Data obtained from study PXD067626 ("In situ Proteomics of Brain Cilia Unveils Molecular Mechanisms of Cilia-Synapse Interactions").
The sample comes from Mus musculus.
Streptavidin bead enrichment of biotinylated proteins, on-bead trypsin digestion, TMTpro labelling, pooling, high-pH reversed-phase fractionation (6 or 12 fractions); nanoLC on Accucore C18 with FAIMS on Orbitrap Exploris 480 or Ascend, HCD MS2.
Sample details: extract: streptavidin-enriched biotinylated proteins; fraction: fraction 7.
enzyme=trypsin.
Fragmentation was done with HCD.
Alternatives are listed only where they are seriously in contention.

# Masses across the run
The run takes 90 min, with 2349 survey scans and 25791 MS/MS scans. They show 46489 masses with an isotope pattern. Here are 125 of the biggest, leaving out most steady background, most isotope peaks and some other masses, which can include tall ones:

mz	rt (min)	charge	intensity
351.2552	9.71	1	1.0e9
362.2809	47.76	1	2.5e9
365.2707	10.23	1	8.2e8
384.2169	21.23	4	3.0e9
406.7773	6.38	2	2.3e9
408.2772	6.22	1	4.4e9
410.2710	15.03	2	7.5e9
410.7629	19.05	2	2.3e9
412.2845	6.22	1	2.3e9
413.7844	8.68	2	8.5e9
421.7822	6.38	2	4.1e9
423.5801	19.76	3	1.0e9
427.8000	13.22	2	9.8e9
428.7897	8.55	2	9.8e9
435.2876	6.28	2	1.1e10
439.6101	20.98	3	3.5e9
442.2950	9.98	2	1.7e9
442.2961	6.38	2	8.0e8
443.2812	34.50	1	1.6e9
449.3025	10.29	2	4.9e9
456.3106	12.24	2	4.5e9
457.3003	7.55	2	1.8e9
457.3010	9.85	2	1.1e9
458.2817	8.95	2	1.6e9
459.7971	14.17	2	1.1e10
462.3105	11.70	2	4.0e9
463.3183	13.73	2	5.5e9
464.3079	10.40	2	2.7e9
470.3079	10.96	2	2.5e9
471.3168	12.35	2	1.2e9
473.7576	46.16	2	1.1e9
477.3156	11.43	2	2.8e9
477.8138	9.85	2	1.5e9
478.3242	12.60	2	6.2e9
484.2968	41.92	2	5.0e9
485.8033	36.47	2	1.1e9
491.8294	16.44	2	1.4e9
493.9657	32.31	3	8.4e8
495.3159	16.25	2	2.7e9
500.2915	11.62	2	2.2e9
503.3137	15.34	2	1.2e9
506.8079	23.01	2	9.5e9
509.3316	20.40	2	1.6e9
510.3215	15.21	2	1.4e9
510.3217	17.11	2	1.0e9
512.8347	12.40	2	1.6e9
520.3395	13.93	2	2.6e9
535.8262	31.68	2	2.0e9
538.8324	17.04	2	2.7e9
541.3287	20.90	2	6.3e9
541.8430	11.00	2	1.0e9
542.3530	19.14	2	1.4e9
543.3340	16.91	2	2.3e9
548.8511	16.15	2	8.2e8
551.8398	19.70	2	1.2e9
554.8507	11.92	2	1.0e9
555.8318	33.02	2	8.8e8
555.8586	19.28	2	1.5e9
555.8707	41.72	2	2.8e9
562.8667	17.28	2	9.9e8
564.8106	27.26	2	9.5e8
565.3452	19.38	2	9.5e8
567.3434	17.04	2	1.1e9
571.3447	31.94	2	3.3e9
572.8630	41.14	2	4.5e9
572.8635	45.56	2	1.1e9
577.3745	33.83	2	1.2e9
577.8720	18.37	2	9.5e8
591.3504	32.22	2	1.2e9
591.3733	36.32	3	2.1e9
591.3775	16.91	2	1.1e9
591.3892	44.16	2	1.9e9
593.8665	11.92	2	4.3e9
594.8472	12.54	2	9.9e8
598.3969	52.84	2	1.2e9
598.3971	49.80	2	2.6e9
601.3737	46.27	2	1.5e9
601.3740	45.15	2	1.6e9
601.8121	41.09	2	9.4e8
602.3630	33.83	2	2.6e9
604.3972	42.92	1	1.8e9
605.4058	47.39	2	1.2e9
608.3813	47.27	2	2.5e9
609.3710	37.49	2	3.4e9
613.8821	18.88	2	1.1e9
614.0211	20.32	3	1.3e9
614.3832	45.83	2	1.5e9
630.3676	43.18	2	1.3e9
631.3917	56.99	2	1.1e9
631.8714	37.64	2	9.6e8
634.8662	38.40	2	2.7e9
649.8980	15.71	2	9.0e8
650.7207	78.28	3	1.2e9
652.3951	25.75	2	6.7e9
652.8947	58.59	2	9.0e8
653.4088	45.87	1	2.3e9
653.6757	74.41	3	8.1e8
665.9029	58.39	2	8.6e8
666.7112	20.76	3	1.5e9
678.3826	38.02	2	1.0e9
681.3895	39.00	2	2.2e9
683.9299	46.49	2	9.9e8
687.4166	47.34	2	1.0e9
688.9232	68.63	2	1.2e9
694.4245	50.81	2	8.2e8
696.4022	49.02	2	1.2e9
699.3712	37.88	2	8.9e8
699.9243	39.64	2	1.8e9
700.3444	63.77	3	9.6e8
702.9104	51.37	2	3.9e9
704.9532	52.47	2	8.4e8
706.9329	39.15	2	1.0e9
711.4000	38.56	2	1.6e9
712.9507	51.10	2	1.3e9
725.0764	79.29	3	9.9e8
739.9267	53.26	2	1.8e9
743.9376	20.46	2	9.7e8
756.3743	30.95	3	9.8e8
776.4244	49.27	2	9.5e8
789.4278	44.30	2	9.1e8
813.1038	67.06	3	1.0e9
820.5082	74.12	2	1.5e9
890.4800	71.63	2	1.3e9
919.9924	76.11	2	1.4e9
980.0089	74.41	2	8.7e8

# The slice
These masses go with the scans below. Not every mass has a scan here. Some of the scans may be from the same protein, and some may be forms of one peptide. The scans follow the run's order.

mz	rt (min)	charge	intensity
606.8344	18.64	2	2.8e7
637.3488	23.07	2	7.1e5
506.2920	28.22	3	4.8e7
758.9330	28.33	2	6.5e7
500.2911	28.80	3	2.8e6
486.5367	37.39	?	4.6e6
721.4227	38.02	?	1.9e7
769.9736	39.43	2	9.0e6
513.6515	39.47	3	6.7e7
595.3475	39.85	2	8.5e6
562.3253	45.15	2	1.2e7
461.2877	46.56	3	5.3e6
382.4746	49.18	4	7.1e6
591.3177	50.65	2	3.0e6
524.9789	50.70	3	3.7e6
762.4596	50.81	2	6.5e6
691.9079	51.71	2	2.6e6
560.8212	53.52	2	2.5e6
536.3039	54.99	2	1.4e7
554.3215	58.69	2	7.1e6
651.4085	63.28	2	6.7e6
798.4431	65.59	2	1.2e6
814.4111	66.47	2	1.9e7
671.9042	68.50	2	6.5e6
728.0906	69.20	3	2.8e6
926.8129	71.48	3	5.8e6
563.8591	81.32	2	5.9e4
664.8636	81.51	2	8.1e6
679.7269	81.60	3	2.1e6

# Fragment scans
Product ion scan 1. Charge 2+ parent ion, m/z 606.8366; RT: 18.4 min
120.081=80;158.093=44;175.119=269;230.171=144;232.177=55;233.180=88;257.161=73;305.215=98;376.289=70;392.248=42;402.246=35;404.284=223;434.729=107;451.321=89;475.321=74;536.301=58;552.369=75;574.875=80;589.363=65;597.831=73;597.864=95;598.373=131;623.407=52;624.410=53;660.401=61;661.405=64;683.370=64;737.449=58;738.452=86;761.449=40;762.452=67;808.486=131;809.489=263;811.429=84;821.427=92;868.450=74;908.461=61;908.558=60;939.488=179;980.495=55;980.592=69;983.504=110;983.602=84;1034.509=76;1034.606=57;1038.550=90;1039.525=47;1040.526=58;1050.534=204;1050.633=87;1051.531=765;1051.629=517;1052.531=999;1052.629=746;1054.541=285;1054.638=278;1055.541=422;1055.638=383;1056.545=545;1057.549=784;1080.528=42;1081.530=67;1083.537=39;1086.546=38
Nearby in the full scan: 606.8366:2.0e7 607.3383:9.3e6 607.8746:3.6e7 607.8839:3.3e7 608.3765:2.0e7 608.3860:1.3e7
Identified fragments:
  175.119 y1 +R
  402.246 y4 +GAV
  821.427 y8
  392.248 b1 +[TMTpro]-S
  536.301 b3 +GS
  683.370 b4 +F
  811.429 b5 +Q
  868.450 b6 +G
  939.488 b7 +A
  1038.550 b8 +V
  158.093 y1-NH3
  257.161 y2-NH3
  597.831 precursor-H2O++
  120.081 imm(F)
  305.215 whole tag
Suggested sequence: [TMTpro]-SGSFQGAVR, 0.90

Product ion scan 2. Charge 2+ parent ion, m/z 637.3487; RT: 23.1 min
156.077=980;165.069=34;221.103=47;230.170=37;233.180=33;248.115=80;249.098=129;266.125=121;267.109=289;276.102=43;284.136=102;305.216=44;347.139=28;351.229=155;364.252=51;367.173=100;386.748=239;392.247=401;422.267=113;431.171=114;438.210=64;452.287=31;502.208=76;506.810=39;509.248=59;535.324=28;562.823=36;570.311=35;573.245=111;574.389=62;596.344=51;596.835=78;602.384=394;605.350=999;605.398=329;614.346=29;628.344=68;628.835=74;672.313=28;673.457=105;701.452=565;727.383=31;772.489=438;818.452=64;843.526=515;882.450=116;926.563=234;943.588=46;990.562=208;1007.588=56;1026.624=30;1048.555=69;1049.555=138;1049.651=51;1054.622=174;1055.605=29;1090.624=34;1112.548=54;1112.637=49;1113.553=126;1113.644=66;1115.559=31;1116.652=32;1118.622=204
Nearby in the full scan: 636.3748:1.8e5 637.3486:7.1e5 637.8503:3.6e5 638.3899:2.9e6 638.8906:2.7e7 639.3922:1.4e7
Identified fragments:
  156.077 y1 +H
  284.136 y2 +Q
  431.171 y3 +M[Oxidation]
  502.208 y4 +A
  573.245 y5 +A
  672.313 y6 +V
  882.450 y8 +PL
  392.247 b1 +[TMTpro]-S
  602.384 b3 +PL
  701.452 b4 +V
  772.489 b5 +A
  843.526 b6 +A
  990.562 b7 +M[Oxidation]
  1118.622 b8 +Q
  266.125 y2-H2O
  267.109 y2-NH3
  367.173 y3-CH4SO
  438.210 y4-CH4SO
  509.248 y5-CH4SO
  818.452 y8-CH4SO
  926.563 b7-CH4SO
  1054.622 b8-CH4SO
  364.252 a1
  574.389 a3
  673.457 a4
  1090.624 a8
  605.350 precursor-CH4SO++
  628.344 precursor-H2O++
  628.835 precursor-NH3++
  276.102 internal-M[Oxidation]Q
  347.139 internal-AM[Oxidation]Q
  452.287 internal-PLVAA
  305.216 whole tag
Suggested sequence: [TMTpro]-SPLVAAM[Oxidation]QH, 0.99

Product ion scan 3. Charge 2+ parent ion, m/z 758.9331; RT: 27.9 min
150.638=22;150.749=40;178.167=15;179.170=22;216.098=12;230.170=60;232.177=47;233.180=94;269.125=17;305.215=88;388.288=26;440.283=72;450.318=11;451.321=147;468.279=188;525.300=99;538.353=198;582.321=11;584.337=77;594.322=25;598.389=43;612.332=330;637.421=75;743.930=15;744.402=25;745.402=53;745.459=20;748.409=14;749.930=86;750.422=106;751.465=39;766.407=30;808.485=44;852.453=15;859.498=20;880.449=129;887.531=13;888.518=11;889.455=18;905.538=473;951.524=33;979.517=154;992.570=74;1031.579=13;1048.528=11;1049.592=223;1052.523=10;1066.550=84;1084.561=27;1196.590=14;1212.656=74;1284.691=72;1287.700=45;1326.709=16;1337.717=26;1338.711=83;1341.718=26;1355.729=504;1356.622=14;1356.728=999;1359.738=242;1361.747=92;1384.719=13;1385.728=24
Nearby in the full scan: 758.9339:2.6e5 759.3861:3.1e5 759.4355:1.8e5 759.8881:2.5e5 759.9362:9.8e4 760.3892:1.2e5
Identified fragments:
  451.321 y1 +K[TMTpro]
  538.353 y2 +S
  637.421 y3 +V
  751.465 y4 +N
  808.485 y5 +G
  905.538 y6 +P
  992.570 y7 +S
  1049.592 y8 +G
  468.279 b1 +[TMTpro]-Y
  525.300 b2 +G
  612.332 b3 +S
  766.407 b5 +PG
  880.449 b6 +N
  979.517 b7 +V
  1066.550 b8 +S
  887.531 y6-H2O
  888.518 y6-NH3
  1031.579 y8-H2O
  594.322 b3-H2O
  440.283 a1
  584.337 a3
  852.453 a6
  951.524 a7
  749.930 precursor-H2O++
  750.422 precursor-NH3++
  269.125 internal-PGN
  305.215 whole tag
Suggested sequence: [TMTpro]-YGSPGNVSK[TMTpro], 0.99

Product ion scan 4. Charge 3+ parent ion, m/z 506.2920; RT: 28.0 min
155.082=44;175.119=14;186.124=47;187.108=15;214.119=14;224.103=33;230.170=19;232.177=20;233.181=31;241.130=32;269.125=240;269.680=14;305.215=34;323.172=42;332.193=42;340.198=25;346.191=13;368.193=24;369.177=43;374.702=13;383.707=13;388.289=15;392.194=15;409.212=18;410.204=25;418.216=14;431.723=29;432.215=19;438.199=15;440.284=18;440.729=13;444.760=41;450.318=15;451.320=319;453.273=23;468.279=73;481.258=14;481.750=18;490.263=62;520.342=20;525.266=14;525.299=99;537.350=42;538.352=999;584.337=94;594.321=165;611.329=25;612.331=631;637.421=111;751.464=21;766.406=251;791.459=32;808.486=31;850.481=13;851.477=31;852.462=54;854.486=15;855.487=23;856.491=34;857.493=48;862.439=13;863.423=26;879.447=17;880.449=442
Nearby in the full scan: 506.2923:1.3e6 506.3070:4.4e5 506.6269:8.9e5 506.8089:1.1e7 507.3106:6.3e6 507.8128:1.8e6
Same neutral mass as scan 3, at another charge and at about the same time. Shared peaks include scan 3's b3, b5, b6, y1, y2, y3, y4 and y5.
Identified fragments:
  451.320 y1 +K[TMTpro]
  538.352 y2 +S
  269.680 y2++
  637.421 y3 +V
  751.464 y4 +N
  808.486 y5 +G
  453.273 y6++ +P
  468.279 b1 +[TMTpro]-Y
  525.299 b2 +G
  612.331 b3 +S
  766.406 b5 +PG
  880.449 b6 +N
  520.342 y2-H2O
  791.459 y5-NH3
  444.760 y6-NH3++
  594.321 b3-H2O
  862.439 b6-H2O
  863.423 b6-NH3
  440.284 a1
  584.337 a3
  155.082 internal-PG
  186.124 internal-NV-CO
  187.108 internal-VS
  214.119 internal-NV
  269.125 internal-PGN
  368.193 internal-PGNV
  305.215 whole tag
Suggested sequence: [TMTpro]-YGSPGNVSK[TMTpro], 0.99

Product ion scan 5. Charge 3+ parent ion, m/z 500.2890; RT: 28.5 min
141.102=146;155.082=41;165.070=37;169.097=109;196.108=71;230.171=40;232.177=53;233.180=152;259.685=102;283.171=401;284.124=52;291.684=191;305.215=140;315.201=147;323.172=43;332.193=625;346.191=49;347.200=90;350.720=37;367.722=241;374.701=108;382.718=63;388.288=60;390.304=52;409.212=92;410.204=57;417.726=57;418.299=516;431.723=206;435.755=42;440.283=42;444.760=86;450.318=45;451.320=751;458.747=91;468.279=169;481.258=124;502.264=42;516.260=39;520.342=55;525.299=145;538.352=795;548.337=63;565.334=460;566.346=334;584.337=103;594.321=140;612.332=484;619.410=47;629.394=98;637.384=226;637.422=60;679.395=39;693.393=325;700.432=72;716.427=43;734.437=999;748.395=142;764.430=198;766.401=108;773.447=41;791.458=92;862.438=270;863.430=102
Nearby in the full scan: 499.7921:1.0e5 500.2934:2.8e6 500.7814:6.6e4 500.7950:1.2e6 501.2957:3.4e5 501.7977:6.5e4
Identified fragments: nothing assigned
Suggested sequence: not identified

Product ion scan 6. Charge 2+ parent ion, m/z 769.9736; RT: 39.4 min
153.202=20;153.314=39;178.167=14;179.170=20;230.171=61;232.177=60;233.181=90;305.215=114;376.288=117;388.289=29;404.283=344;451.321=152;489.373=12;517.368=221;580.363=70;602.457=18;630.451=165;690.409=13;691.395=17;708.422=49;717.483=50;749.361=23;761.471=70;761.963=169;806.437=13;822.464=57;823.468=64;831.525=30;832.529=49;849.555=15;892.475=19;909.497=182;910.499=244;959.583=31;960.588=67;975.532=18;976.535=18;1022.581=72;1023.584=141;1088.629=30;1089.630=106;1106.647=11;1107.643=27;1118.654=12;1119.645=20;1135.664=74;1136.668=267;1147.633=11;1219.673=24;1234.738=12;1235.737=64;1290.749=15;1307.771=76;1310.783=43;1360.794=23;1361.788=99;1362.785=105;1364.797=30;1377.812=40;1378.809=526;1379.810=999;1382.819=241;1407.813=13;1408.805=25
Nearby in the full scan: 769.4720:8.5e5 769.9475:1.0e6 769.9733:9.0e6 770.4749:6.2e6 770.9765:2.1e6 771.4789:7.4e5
Identified fragments:
  451.321 y1 +K[TMTpro]
  580.363 y2 +E
  708.422 y3 +Q
  822.464 y4 +N
  909.497 y5 +S
  1022.581 y6 +I
  1135.664 y7 +L
  404.283 b1 +[TMTpro]-V
  517.368 b2 +L
  630.451 b3 +I
  717.483 b4 +S
  831.525 b5 +N
  959.583 b6 +Q
  1088.629 b7 +E
  690.409 y3-H2O
  691.395 y3-NH3
  892.475 y5-NH3
  376.288 a1
  489.373 a2
  602.457 a3
  305.215 whole tag
Suggested sequence: [TMTpro]-VLISNQEK[TMTpro], 0.99

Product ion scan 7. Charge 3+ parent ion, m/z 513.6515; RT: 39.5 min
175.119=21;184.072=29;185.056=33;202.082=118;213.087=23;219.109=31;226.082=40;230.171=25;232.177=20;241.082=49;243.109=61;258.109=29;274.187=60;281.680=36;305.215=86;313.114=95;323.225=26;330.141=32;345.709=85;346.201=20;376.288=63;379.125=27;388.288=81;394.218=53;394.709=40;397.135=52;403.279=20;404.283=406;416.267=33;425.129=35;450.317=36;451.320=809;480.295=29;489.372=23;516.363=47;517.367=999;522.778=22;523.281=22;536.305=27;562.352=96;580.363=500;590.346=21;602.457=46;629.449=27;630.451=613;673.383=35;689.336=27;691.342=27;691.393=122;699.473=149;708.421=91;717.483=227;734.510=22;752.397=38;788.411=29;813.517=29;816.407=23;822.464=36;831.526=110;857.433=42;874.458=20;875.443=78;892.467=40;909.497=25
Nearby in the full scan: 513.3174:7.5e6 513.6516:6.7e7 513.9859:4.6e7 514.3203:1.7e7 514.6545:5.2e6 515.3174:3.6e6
Same neutral mass as scan 6, in a different charge state and at about the same time. Shared peaks include scan 6's b3, b4, b5, y1, y2, y3, y4 and y5.
Identified fragments:
  451.320 y1 +K[TMTpro]
  580.363 y2 +E
  708.421 y3 +Q
  822.464 y4 +N
  909.497 y5 +S
  404.283 b1 +[TMTpro]-V
  517.367 b2 +L
  630.451 b3 +I
  717.483 b4 +S
  831.526 b5 +N
  562.352 y2-H2O
  281.680 y2-H2O++
  691.393 y3-NH3
  345.709 y3-H2O++
  346.201 y3-NH3++
  892.467 y5-NH3
  699.473 b4-H2O
  813.517 b5-H2O
  376.288 a1
  489.372 a2
  602.457 a3
  184.072 internal-SN-H2O
  202.082 internal-SN
  243.109 internal-NQ
  258.109 internal-QE
  330.141 internal-SNQ
  305.215 whole tag
Suggested sequence: [TMTpro]-VLISNQEK[TMTpro], 0.99

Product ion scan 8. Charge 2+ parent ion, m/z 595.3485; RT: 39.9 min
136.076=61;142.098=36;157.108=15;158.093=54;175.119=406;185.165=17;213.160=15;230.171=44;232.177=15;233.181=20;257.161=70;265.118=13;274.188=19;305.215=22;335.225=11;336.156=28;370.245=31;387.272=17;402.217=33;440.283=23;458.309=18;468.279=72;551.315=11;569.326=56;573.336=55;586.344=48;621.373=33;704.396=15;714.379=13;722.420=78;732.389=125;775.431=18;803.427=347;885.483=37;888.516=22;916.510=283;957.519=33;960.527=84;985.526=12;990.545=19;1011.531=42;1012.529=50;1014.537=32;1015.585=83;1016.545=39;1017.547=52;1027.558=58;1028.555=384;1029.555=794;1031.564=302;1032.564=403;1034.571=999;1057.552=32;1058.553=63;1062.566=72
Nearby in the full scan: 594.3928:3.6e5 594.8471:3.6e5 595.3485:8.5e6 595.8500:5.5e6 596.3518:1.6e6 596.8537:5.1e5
Identified fragments:
  175.119 y1 +R
  274.188 y2 +V
  387.272 y3 +L
  458.309 y4 +A
  621.373 y5 +Y
  722.420 y6 +T
  468.279 b1 +[TMTpro]-Y
  569.326 b2 +T
  732.389 b3 +Y
  803.427 b4 +A
  916.510 b5 +L
  1015.585 b6 +V
  157.108 y1-H2O
  158.093 y1-NH3
  257.161 y2-NH3
  370.245 y3-NH3
  551.315 b2-H2O
  714.379 b3-H2O
  440.283 a1
  704.396 a3
  775.431 a4
  888.516 a5
  586.344 precursor-H2O++
  336.156 internal-TYA
  136.076 imm(Y)
  305.215 whole tag
Suggested sequence: [TMTpro]-YTYALVR, 0.99

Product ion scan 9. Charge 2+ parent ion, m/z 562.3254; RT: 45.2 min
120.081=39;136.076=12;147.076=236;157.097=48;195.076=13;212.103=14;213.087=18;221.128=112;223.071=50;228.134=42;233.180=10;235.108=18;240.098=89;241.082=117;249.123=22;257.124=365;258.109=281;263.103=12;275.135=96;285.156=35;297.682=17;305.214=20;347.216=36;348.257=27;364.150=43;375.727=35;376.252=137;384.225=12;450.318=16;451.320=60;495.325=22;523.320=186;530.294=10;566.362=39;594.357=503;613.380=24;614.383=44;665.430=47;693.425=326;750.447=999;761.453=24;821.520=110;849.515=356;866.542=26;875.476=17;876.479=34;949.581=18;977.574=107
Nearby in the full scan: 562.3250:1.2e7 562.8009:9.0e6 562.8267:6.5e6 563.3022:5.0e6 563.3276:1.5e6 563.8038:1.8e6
Identified fragments:
  147.076 y1 +Q
  275.135 y2 +Q
  530.294 y5 +VGV
  376.252 b1 +[TMTpro]-A
  523.320 b2 +F
  594.357 b3 +A
  693.425 b4 +V
  750.447 b5 +G
  849.515 b6 +V
  977.574 b7 +Q
  257.124 y2-H2O
  258.109 y2-NH3
  348.257 a1
  495.325 a2
  566.362 a3
  665.430 a4
  821.520 a6
  949.581 a7
  157.097 internal-VG
  228.134 internal-VQ
  285.156 internal-GVQ
  384.225 internal-VGVQ
  120.081 imm(F)
  305.214 whole tag
Suggested sequence: [TMTpro]-AFAVGVQQ, 0.99

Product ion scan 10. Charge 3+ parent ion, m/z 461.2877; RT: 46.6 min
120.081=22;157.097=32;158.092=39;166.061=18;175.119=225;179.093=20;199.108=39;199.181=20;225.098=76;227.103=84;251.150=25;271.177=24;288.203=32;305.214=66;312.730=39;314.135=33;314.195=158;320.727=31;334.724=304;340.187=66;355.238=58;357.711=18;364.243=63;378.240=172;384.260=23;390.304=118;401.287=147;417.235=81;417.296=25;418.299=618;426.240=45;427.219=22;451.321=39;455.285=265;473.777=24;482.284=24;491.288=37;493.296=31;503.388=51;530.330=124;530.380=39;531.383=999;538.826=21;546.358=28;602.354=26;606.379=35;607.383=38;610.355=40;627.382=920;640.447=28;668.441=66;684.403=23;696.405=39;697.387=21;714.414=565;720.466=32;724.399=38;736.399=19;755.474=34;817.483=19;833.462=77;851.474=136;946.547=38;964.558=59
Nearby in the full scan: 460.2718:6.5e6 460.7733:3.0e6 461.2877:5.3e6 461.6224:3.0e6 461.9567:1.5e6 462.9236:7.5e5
Identified fragments:
  175.119 y1 +R
  288.203 y2 +I
  401.287 y3 +L
  530.330 y4 +E
  627.382 y5 +P
  314.195 y5++
  714.414 y6 +S
  357.711 y6++
  851.474 y7 +H
  426.240 y7++
  964.558 y8 +I
  418.299 b1 +[TMTpro]-I
  531.383 b2 +I
  668.441 b3 +H
  334.724 b3++
  755.474 b4 +S
  378.240 b4++
  491.288 b6++ +PE
  158.092 y1-NH3
  271.177 y2-NH3
  384.260 y3-NH3
  610.355 y5-NH3
  696.405 y6-H2O
  697.387 y6-NH3
  833.462 y7-H2O
  417.235 y7-H2O++
  946.547 y8-H2O
  473.777 y8-H2O++
  482.284 b6-H2O++
  538.826 b7-H2O++
  390.304 a1
  503.388 a2
  640.447 a3
  455.285 precursor-H2O+++
  199.108 internal-PE-CO
  225.098 internal-HS
  227.103 internal-PE
  251.150 internal-IH
  314.135 internal-SPE
  340.187 internal-PEL
  427.219 internal-SPEL
  305.214 whole tag
Suggested sequence: [TMTpro]-IIHSPELIR, 0.99

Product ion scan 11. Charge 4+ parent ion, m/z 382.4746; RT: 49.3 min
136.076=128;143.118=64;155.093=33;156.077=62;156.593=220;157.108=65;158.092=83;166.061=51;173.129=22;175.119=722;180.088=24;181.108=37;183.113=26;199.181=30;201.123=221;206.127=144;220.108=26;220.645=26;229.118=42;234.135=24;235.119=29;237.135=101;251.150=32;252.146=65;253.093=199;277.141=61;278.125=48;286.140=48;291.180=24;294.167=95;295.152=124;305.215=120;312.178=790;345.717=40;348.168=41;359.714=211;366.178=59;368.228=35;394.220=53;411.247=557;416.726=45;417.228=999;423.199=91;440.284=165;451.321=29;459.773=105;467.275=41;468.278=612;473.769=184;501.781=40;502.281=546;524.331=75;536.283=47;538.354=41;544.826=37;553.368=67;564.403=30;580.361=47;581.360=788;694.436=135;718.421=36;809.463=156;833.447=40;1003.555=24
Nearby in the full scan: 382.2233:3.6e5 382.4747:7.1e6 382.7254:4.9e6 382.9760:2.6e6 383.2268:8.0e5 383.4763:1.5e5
Identified fragments:
  175.119 y1 +R
  312.178 y2 +H
  156.593 y2++
  411.247 y3 +V
  206.127 y3++
  524.331 y4 +I
  291.180 y5++ +G
  694.436 y6 +L
  809.463 y7 +D
  468.278 b1 +[TMTpro]-Y
  581.360 b2 +L
  718.421 b3 +H
  359.714 b3++
  833.447 b4 +D
  417.228 b4++
  473.769 b5++ +L
  1003.555 b6 +G
  502.281 b6++
  157.108 y1-H2O
  158.092 y1-NH3
  294.167 y2-H2O
  295.152 y2-NH3
  394.220 y3-NH3
  440.284 a1
  553.368 a2
  201.123 internal-DL-CO
  229.118 internal-DL
  237.135 internal-VH
  251.150 internal-LH
  253.093 internal-HD
  286.140 internal-DLG
  366.178 internal-LHD
  423.199 internal-HDLG
  136.076 imm(Y)
  305.215 whole tag
Suggested sequence: [TMTpro]-YLHDLGIVHR, 0.99

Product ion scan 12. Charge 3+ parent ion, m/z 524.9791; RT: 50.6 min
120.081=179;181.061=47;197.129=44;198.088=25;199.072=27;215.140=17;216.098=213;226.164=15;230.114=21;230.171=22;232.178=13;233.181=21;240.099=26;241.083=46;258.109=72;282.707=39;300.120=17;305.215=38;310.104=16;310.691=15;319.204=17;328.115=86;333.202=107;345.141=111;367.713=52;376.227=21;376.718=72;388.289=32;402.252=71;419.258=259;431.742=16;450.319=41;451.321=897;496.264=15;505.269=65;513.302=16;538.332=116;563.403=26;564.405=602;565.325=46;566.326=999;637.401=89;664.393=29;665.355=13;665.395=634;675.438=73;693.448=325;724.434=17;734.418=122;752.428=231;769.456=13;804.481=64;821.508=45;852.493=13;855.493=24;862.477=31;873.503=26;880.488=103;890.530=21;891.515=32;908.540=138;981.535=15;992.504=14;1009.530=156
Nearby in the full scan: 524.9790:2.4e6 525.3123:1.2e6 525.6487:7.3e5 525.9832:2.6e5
Identified fragments:
  451.321 y1 +K[TMTpro]
  226.164 y1++
  564.405 y2 +L
  282.707 y2++
  693.448 y3 +E
  821.508 y4 +Q
  908.540 y5 +S
  419.258 b1 +[TMTpro]-N
  566.326 b2 +F
  665.395 b3 +V
  752.428 b4 +S
  880.488 b5 +Q
  1009.530 b6 +E
  675.438 y3-H2O
  804.481 y4-NH3
  402.252 y4-H2O++
  890.530 y5-H2O
  891.515 y5-NH3
  734.418 b4-H2O
  862.477 b5-H2O
  992.504 b6-NH3
  538.332 a2
  637.401 a3
  724.434 a4
  852.493 a5
  981.535 a6
  198.088 internal-SQ-H2O
  216.098 internal-SQ
  230.114 internal-QE-CO
  240.099 internal-QE-H2O
  258.109 internal-QE
  345.141 internal-SQE
  120.081 imm(F)
  305.215 whole tag
Suggested sequence: [TMTpro]-NFVSQELK[TMTpro], 0.99

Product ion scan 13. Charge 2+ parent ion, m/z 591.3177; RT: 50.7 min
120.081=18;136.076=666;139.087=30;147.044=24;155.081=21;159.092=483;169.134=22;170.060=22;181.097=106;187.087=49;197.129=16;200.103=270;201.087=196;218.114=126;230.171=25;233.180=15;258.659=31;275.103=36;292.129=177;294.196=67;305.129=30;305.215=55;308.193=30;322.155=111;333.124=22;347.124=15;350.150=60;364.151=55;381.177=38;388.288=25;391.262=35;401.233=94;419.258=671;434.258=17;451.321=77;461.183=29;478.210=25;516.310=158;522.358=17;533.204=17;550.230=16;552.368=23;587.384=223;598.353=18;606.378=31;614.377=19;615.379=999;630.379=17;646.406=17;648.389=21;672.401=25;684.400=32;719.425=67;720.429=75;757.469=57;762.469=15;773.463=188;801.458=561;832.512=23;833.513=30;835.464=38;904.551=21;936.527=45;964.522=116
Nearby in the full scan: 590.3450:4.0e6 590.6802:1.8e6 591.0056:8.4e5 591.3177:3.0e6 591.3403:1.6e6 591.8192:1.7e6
Identified fragments:
  218.114 y2 +QA
  381.177 y3 +Y
  419.258 b1 +[TMTpro]-N
  516.310 b2 +P
  615.379 b3 +V
  801.458 b4 +W
  964.522 b5 +Y
  200.103 y2-H2O
  201.087 y2-NH3
  364.151 y3-NH3
  550.230 y4-NH3
  598.353 b3-NH3
  391.262 a1
  587.384 a3
  773.463 a4
  936.527 a5
  169.134 internal-PV-CO
  197.129 internal-PV
  292.129 internal-YQ
  322.155 internal-WY-CO
  350.150 internal-WY
  478.210 internal-WYQ
  136.076 imm(Y)
  159.092 imm(W)
  305.215 whole tag
Suggested sequence: [TMTpro]-NPVWYQA, 0.95

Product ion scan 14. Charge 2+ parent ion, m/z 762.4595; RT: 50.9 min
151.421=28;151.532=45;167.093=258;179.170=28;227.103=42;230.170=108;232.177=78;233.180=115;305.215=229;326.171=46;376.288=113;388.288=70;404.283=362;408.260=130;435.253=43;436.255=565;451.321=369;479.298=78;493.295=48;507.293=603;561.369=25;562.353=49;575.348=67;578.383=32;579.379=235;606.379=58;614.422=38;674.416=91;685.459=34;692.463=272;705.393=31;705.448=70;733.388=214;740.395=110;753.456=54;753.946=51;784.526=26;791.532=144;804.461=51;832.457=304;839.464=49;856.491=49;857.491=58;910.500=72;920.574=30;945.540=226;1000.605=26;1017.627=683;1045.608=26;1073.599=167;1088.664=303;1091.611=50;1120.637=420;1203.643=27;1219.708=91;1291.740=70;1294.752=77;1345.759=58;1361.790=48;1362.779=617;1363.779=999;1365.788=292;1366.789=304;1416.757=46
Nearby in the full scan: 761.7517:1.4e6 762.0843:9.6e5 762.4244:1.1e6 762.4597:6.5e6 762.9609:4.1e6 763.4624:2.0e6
Identified fragments:
  451.321 y1 +K[TMTpro]
  740.395 y3 +C[Carbamidomethyl]E
  839.464 y4 +V
  910.500 y5 +A
  1120.637 y7 +PI
  404.283 b1 +[TMTpro]-V
  614.422 b3 +PI
  685.459 b4 +A
  784.526 b5 +V
  1073.599 b7 +C[Carbamidomethyl]E
  562.353 y2-H2O
  376.288 a1
  1045.608 a7
  753.456 precursor-H2O++
  753.946 precursor-NH3++
  305.215 whole tag
Suggested sequence: [TMTpro]-VPIAVC[Carbamidomethyl]EK[TMTpro], 0.98

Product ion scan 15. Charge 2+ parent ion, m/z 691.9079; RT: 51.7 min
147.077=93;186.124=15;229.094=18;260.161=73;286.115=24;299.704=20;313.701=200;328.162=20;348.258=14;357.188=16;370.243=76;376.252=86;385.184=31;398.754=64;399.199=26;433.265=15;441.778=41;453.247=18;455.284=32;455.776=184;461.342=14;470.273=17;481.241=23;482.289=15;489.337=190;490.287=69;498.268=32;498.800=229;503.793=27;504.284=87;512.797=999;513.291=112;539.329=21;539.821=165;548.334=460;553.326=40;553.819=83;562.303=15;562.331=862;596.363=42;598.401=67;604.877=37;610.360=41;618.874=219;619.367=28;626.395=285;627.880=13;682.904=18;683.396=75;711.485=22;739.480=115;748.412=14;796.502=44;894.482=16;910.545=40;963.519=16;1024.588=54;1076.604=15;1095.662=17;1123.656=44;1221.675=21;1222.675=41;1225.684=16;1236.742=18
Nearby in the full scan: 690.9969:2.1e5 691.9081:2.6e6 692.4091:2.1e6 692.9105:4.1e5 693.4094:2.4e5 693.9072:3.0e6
Identified fragments:
  147.077 y1 +Q
  260.161 y2 +L
  894.482 y8
  504.284 y9++ +L
  376.252 b1 +[TMTpro]-A
  489.337 b2 +L
  626.395 b3 +H
  739.480 b4 +L
  796.502 b5 +G
  398.754 b5++
  910.545 b6 +N
  455.776 b6++
  1024.588 b7 +N
  512.797 b7++
  1123.656 b8 +V
  562.331 b8++
  1236.742 b9 +L
  618.874 b9++
  503.793 b7-H2O++
  553.326 b8-H2O++
  553.819 b8-NH3++
  610.360 b9-NH3++
  348.258 a1
  461.342 a2
  598.401 a3
  711.485 a4
  1095.662 a8
  682.904 precursor-H2O++
  683.396 precursor-NH3++
  229.094 internal-NN
  286.115 internal-GNN
  328.162 internal-NNV
  385.184 internal-GNNV
  399.199 internal-LGNN
Suggested sequence: [TMTpro]-ALHLGNNVLQ, 0.99

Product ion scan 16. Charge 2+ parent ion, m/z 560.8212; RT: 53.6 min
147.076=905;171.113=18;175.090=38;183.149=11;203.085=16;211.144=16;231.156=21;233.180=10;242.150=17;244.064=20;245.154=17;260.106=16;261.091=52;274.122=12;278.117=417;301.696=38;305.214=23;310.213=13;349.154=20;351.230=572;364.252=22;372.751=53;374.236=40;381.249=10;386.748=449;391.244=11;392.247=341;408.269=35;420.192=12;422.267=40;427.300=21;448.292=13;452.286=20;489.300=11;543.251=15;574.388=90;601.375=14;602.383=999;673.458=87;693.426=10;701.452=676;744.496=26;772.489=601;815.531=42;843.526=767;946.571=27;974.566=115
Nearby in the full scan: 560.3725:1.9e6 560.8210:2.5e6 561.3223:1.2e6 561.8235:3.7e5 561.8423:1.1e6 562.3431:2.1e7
Against scan 2, this peptide measures about 153.06 Da lighter. The peaks in common include scan 2's b1, b3, b4, b5 and b6. Moved by the same mass: scan 2's y3 to 278.117 (y2 here), y4 to 349.154 (y3 here), y5 to 420.192 (y4 here).
Identified fragments:
  147.076 y1 +Q
  278.117 y2 +M
  349.154 y3 +A
  420.192 y4 +A
  392.247 b1 +[TMTpro]-S
  489.300 b2 +P
  602.383 b3 +L
  701.452 b4 +V
  772.489 b5 +A
  843.526 b6 +A
  974.566 b7 +M
  260.106 y2-H2O
  261.091 y2-NH3
  364.252 a1
  574.388 a3
  673.458 a4
  744.496 a5
  815.531 a6
  946.571 a7
  171.113 internal-VA
  175.090 internal-AM-CO
  183.149 internal-PL-CO
  203.085 internal-AM
  211.144 internal-PL
  242.150 internal-VAA
  274.122 internal-AAM
  310.213 internal-PLV
  381.249 internal-PLVA
  452.286 internal-PLVAA
  305.214 whole tag
Suggested sequence: [TMTpro]-SPLVAAMQ, 0.99

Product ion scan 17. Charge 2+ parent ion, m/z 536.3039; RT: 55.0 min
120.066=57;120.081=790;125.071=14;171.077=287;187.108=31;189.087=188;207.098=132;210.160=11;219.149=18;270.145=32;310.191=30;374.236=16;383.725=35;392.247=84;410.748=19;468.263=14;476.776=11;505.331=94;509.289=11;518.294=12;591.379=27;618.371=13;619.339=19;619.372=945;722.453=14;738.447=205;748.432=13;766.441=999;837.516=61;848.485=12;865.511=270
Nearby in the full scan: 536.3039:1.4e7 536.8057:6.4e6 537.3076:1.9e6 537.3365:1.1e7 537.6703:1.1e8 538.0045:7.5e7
Identified fragments:
  120.066 y1 +T
  207.098 y2 +S
  392.247 b1 +[TMTpro]-S
  505.331 b2 +L
  619.372 b3 +N
  766.441 b4 +F
  865.511 b5 +V
  189.087 y2-H2O
  748.432 b4-H2O
  848.485 b5-NH3
  591.379 a3
  738.447 a4
  837.516 a5
  187.108 internal-VS
  120.081 imm(F)
Suggested sequence: [TMTpro]-SLNFVST, 0.99

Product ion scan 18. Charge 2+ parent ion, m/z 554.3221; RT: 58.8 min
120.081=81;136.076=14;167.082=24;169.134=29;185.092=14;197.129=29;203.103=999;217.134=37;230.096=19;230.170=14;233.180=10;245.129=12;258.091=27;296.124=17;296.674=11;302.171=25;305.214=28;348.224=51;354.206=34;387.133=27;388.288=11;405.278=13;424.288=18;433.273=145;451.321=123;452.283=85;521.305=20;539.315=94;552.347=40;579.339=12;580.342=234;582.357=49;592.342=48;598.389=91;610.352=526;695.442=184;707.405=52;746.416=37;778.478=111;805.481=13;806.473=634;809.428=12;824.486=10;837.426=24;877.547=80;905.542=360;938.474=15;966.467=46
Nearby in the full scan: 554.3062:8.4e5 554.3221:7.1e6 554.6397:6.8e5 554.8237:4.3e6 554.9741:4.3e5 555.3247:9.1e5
Identified fragments:
  203.103 y2 +PS
  302.171 y3 +V
  452.283 b1 +[TMTpro]-F
  539.315 b2 +S
  610.352 b3 +A
  707.405 b4 +P
  806.473 b5 +V
  905.542 b6 +V
  185.092 y2-H2O
  521.305 b2-H2O
  592.342 b3-H2O
  424.288 a1
  582.357 a3
  778.478 a5
  877.547 a6
  169.134 internal-PV-CO
  197.129 internal-PV
  120.081 imm(F)
  305.214 whole tag
Suggested sequence: [TMTpro]-FSAPVVPS, 0.99

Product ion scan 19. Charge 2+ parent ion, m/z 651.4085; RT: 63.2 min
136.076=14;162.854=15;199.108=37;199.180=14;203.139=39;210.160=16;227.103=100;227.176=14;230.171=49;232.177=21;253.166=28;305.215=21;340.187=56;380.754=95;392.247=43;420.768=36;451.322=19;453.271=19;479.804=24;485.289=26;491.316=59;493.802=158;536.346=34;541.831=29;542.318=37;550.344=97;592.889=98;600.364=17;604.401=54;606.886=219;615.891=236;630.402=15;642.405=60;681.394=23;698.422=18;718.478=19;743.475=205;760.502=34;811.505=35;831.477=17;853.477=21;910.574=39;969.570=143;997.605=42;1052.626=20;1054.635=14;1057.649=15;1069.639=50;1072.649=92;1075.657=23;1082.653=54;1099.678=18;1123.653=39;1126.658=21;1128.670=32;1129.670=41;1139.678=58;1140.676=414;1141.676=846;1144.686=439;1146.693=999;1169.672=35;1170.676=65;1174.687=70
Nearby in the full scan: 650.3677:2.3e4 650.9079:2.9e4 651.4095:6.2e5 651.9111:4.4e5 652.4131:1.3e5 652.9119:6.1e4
Identified fragments:
  203.139 y2 +LA
  542.318 y5 +PEL
  698.422 y6 +R
  811.505 y7 +L
  910.574 y8 +V
  392.247 b1 +[TMTpro]-S
  491.316 b2 +V
  604.401 b3 +L
  760.502 b4 +R
  380.754 b4++
  493.802 b6++ +PE
  1099.678 b7 +L
  550.344 b7++
  606.886 b8++ +L
  681.394 y6-NH3
  743.475 b4-NH3
  420.768 b5-NH3++
  969.570 b6-NH3
  485.289 b6-NH3++
  1082.653 b7-NH3
  541.831 b7-NH3++
  642.405 precursor-H2O++
  340.187 internal-PEL
  453.271 internal-PELL
  305.215 whole tag
Suggested sequence: [TMTpro]-SVLRPELLA, 0.99

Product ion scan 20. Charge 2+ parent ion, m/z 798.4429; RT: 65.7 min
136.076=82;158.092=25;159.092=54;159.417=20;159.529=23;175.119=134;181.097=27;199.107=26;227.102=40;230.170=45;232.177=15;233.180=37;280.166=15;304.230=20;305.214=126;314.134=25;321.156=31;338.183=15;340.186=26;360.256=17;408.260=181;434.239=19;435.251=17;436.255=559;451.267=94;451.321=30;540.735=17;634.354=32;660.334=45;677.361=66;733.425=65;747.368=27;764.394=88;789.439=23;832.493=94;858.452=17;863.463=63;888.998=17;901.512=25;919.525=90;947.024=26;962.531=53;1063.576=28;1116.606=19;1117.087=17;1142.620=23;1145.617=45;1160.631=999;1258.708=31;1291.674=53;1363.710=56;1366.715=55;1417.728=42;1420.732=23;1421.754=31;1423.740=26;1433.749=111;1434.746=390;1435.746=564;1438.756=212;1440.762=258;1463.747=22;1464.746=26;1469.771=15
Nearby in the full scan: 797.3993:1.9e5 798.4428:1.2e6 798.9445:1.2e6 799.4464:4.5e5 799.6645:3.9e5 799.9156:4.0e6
Identified fragments:
  175.119 y1 +R
  338.183 y2 +Y
  451.267 y3 +L
  677.361 y5 +PE
  764.394 y6 +S
  863.463 y7 +V
  962.531 y8 +V
  1063.576 y9 +T
  1160.631 y10 +P
  436.255 b1 +[TMTpro]-M
  634.354 b3 +PT
  733.425 b4 +V
  832.493 b5 +V
  919.525 b6 +S
  1145.617 b8 +PE
  1258.708 b9 +L
  158.092 y1-NH3
  321.156 y2-NH3
  434.239 y3-NH3
  660.334 y5-NH3
  747.368 y6-NH3
  1142.620 y10-H2O
  901.512 b6-H2O
  408.260 a1
  789.439 precursor-H2O++
  181.097 internal-PT-H2O
  199.107 internal-PT
  227.102 internal-PE
  314.134 internal-SPE
  340.186 internal-PEL
  136.076 imm(Y)
  305.214 whole tag
Suggested sequence: [TMTpro]-MPTVVSPELYR, 0.99

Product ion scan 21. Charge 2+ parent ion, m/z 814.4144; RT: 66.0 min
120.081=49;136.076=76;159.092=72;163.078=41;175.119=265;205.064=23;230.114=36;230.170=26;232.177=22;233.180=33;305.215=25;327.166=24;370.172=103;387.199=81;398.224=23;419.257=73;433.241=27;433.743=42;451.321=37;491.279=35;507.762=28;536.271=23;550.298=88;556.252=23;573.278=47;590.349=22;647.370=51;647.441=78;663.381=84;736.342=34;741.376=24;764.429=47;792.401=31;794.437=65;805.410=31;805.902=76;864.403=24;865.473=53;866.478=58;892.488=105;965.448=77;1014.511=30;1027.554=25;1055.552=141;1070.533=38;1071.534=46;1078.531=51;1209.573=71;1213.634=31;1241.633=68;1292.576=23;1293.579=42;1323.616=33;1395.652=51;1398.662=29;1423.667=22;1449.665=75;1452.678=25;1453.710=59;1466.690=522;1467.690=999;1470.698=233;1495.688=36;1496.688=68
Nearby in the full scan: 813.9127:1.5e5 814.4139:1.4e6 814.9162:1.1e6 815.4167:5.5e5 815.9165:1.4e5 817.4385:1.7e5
Identified fragments:
  175.119 y1 +R
  387.199 y3 +PD
  573.278 y4 +W
  736.342 y5 +Y
  864.403 y6 +Q
  965.448 y7 +T
  1078.531 y8 +I
  1209.573 y9 +M
  419.257 b1 +[TMTpro]-N
  550.298 b2 +M
  663.381 b3 +I
  764.429 b4 +T
  892.488 b5 +Q
  1055.552 b6 +Y
  1241.633 b7 +W
  1453.710 b9 +PD
  370.172 y3-NH3
  556.252 y4-NH3
  1027.554 a6
  1213.634 a7
  805.410 precursor-H2O++
  805.902 precursor-NH3++
  136.076 imm(Y)
  159.092 imm(W)
  305.215 whole tag
Suggested sequence: [TMTpro]-NMITQYWPDR, 0.99

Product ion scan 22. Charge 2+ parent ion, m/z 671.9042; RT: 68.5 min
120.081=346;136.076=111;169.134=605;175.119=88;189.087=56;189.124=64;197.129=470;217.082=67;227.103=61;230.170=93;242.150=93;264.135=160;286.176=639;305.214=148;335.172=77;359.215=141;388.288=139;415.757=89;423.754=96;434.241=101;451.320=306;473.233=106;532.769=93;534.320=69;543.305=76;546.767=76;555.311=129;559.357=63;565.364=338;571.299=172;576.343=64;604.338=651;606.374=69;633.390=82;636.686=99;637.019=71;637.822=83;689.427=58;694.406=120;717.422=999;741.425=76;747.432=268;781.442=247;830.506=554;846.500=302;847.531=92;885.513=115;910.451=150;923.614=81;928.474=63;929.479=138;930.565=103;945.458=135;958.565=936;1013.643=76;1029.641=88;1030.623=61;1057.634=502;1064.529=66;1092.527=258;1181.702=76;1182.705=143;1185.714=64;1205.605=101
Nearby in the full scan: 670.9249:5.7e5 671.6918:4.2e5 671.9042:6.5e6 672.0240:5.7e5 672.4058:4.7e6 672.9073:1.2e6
Identified fragments:
  189.124 y2 +VA
  286.176 y3 +P
  604.338 b3 +[TMTpro]-NGQ
  717.422 b4 +L
  830.506 b5 +L
  958.565 b6 +Q
  1057.634 b7 +V
  576.343 a3
  689.427 a4
  930.565 a6
  1029.641 a7
  305.214 whole tag
Suggested sequence: [TMTpro]-NGQLLQVPVA, 0.99

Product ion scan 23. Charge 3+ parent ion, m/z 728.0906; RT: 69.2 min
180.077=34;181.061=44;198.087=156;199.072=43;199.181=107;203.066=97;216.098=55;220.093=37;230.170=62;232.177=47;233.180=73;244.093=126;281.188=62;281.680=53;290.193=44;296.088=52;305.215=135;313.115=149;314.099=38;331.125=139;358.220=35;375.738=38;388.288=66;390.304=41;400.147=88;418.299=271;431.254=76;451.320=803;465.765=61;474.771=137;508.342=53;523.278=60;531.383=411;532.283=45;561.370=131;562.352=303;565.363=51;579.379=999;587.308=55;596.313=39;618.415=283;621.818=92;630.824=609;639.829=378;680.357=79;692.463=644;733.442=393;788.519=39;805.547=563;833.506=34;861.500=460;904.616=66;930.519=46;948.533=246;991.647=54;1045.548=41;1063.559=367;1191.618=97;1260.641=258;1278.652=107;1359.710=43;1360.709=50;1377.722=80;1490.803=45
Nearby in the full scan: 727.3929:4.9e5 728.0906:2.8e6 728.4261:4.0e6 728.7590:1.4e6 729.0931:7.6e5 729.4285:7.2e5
Identified fragments:
  451.320 y1 +K[TMTpro]
  579.379 y2 +Q
  290.193 y2++
  692.463 y3 +I
  805.547 y4 +L
  904.616 y5 +V
  991.647 y6 +S
  418.299 b1 +[TMTpro]-L
  531.383 b2 +L
  618.415 b3 +S
  733.442 b4 +D
  861.500 b5 +Q
  948.533 b6 +S
  1063.559 b7 +D
  1191.618 b8 +Q
  1278.652 b9 +S
  1377.722 b10 +V
  1490.803 b11 +L
  561.370 y2-H2O
  562.352 y2-NH3
  281.680 y2-NH3++
  788.519 y4-NH3
  930.519 b6-H2O
  1045.548 b7-H2O
  1260.641 b9-H2O
  1359.710 b10-H2O
  390.304 a1
  833.506 a5
  198.087 internal-QS-H2O
  203.066 internal-SD
  216.098 internal-QS
  244.093 internal-DQ
  313.115 internal-SDQ-H2O
  331.125 internal-SDQ
  305.215 whole tag
  1360.709 b10-H2O iso1
Suggested sequence: [TMTpro]-LLSDQSDQSVLIQK[TMTpro], 0.99

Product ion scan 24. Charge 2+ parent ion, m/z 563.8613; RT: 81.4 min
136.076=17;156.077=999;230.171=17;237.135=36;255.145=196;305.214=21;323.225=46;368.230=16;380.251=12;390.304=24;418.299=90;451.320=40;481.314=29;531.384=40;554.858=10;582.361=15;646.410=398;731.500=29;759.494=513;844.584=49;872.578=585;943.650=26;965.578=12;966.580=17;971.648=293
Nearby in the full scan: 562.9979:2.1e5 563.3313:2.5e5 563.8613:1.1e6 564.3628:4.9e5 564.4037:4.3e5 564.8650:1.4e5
Identified fragments:
  156.077 y1 +H
  255.145 y2 +V
  368.230 y3 +L
  481.314 y4 +L
  418.299 b1 +[TMTpro]-I
  531.384 b2 +L
  646.410 b3 +D
  759.494 b4 +L
  872.578 b5 +L
  971.648 b6 +V
  237.135 y2-H2O
  390.304 a1
  731.500 a4
  844.584 a5
  943.650 a6
  554.858 precursor-H2O++
  305.214 whole tag
Suggested sequence: [TMTpro]-ILDLLVH, 0.98

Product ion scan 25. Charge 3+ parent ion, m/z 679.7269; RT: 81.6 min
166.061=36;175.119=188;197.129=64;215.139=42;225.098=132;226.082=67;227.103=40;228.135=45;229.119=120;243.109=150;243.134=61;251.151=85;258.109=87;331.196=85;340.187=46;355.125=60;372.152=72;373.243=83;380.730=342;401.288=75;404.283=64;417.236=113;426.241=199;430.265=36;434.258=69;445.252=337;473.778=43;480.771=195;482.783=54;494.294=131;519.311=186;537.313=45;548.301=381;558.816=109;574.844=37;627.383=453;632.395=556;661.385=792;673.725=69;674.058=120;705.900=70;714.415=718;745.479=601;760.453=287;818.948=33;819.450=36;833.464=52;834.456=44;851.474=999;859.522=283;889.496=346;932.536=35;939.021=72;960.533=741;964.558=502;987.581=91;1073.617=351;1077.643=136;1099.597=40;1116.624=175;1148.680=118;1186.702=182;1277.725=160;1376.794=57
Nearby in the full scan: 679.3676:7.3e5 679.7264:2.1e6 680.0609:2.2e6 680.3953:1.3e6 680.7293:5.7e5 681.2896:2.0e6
Against scan 10, this peptide measures about 655.32 Da heavier. Recurring here: scan 10's y1, y3, y5, y6, y7, y7++ and y8. Moved by the same mass, divided by the ion's charge: scan 10's b1 to 1073.617 (b7 here), b2 to 1186.702 (b8 here), b4++ to 705.900 (b10++ here), b6++ to 818.948 (b12++ here).
Identified fragments:
  175.119 y1 +R
  401.288 y3 +LI
  627.383 y5 +PE
  714.415 y6 +S
  851.474 y7 +H
  426.241 y7++
  964.558 y8 +I
  482.783 y8++
  1077.643 y9 +I
  1148.680 y10 +A
  574.844 y10++
  1277.725 y11 +E
  1376.794 y12 +V
  434.258 b1 +[TMTpro]-E
  548.301 b2 +N
  661.385 b3 +I
  760.453 b4 +V
  889.496 b5 +E
  960.533 b6 +A
  1073.617 b7 +I
  1186.702 b8 +I
  705.900 b10++ +HS
  818.948 b12++ +PE
  833.464 y7-H2O
  417.236 y7-H2O++
  473.778 y8-H2O++
  932.536 a6
  673.725 precursor-H2O+++
  674.058 precursor-NH3+++
  215.139 internal-EL-CO
  225.098 internal-HS
  227.103 internal-PE
  228.135 internal-NI
  229.119 internal-VE
  243.134 internal-EL
  251.151 internal-IH
  340.187 internal-PEL
  819.450 b12++ iso1
Suggested sequence: [TMTpro]-ENIVEAIIHSPELIR, 0.99

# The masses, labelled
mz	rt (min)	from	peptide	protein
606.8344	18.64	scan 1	[TMTpro]-SGSFQGAVR	Atp2b3
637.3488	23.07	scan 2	[TMTpro]-SPLVAAM[Oxidation]QH	Ipo7
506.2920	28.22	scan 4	[TMTpro]-YGSPGNVSK[TMTpro]	Ipo7
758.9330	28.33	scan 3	[TMTpro]-YGSPGNVSK[TMTpro]	Ipo7
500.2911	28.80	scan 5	not assigned	-
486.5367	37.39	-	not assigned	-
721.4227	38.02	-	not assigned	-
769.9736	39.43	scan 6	[TMTpro]-VLISNQEK[TMTpro]	Ipo7
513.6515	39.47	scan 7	[TMTpro]-VLISNQEK[TMTpro]	Ipo7
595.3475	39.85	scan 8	[TMTpro]-YTYALVR	Ubxn6
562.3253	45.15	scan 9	[TMTpro]-AFAVGVQQ	Ipo7
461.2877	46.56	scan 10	[TMTpro]-IIHSPELIR	Ipo7
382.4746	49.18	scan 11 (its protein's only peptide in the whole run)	[TMTpro]-YLHDLGIVHR	Camk1 (rests on one peptide)
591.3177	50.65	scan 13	[TMTpro]-NPVWYQA	Ipo7
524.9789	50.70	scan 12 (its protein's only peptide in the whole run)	[TMTpro]-NFVSQELK[TMTpro]	Vps33b (rests on one peptide)
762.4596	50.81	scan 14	[TMTpro]-VPIAVC[Carbamidomethyl]EK[TMTpro]	Pikfyve
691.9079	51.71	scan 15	[TMTpro]-ALHLGNNVLQ	Lrrc8a
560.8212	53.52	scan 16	[TMTpro]-SPLVAAMQ	Ipo7
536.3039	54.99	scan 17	[TMTpro]-SLNFVST	Ipo7
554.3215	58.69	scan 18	[TMTpro]-FSAPVVPS	Ipo7
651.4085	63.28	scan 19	[TMTpro]-SVLRPELLA	Ubxn6
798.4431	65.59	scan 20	[TMTpro]-MPTVVSPELYR	Pikfyve
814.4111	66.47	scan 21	[TMTpro]-NMITQYWPDR	Ipo7
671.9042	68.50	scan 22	[TMTpro]-NGQLLQVPVA	Atp2b3
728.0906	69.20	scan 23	[TMTpro]-LLSDQSDQSVLIQK[TMTpro]	Ipo7
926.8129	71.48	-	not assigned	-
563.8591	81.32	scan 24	[TMTpro]-ILDLLVH	Atp2b3
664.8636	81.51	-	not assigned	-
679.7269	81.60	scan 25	[TMTpro]-ENIVEAIIHSPELIR	Ipo7

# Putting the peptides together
- Scans 1, 22 and 24: 3 peptides of Calcium-transporting ATPase (Atp2b3, A2ALL9). These scans cover residues 200-209, 508-514 and 1124-1132 of its 1173 residues.
- Scans 2, 3, 4, 6, 7, 9, 10, 13, 16, 17, 18, 21, 23 and 25: 12 peptides of Importin-7 (Ipo7, Q9EPL8). These scans cover residues 32-38, 62-71, 93-107, 168-176, 188-201, 275-283, 295-302, 523-530, 973-979 and 1019-1026 of its 1038 residues.
- Scans 8 and 19: 2 peptides of UBX domain-containing protein 6 (Ubxn6, Q99PL6). These scans cover residues 334-340 and 428-436 of its 442 residues.
- Scans 14 and 20: 2 peptides of 1-phosphatidylinositol 3-phosphate 5-kinase (Pikfyve, Q9Z1T6). These scans cover residues 1657-1664 and 2062-2072 of its 2097 residues.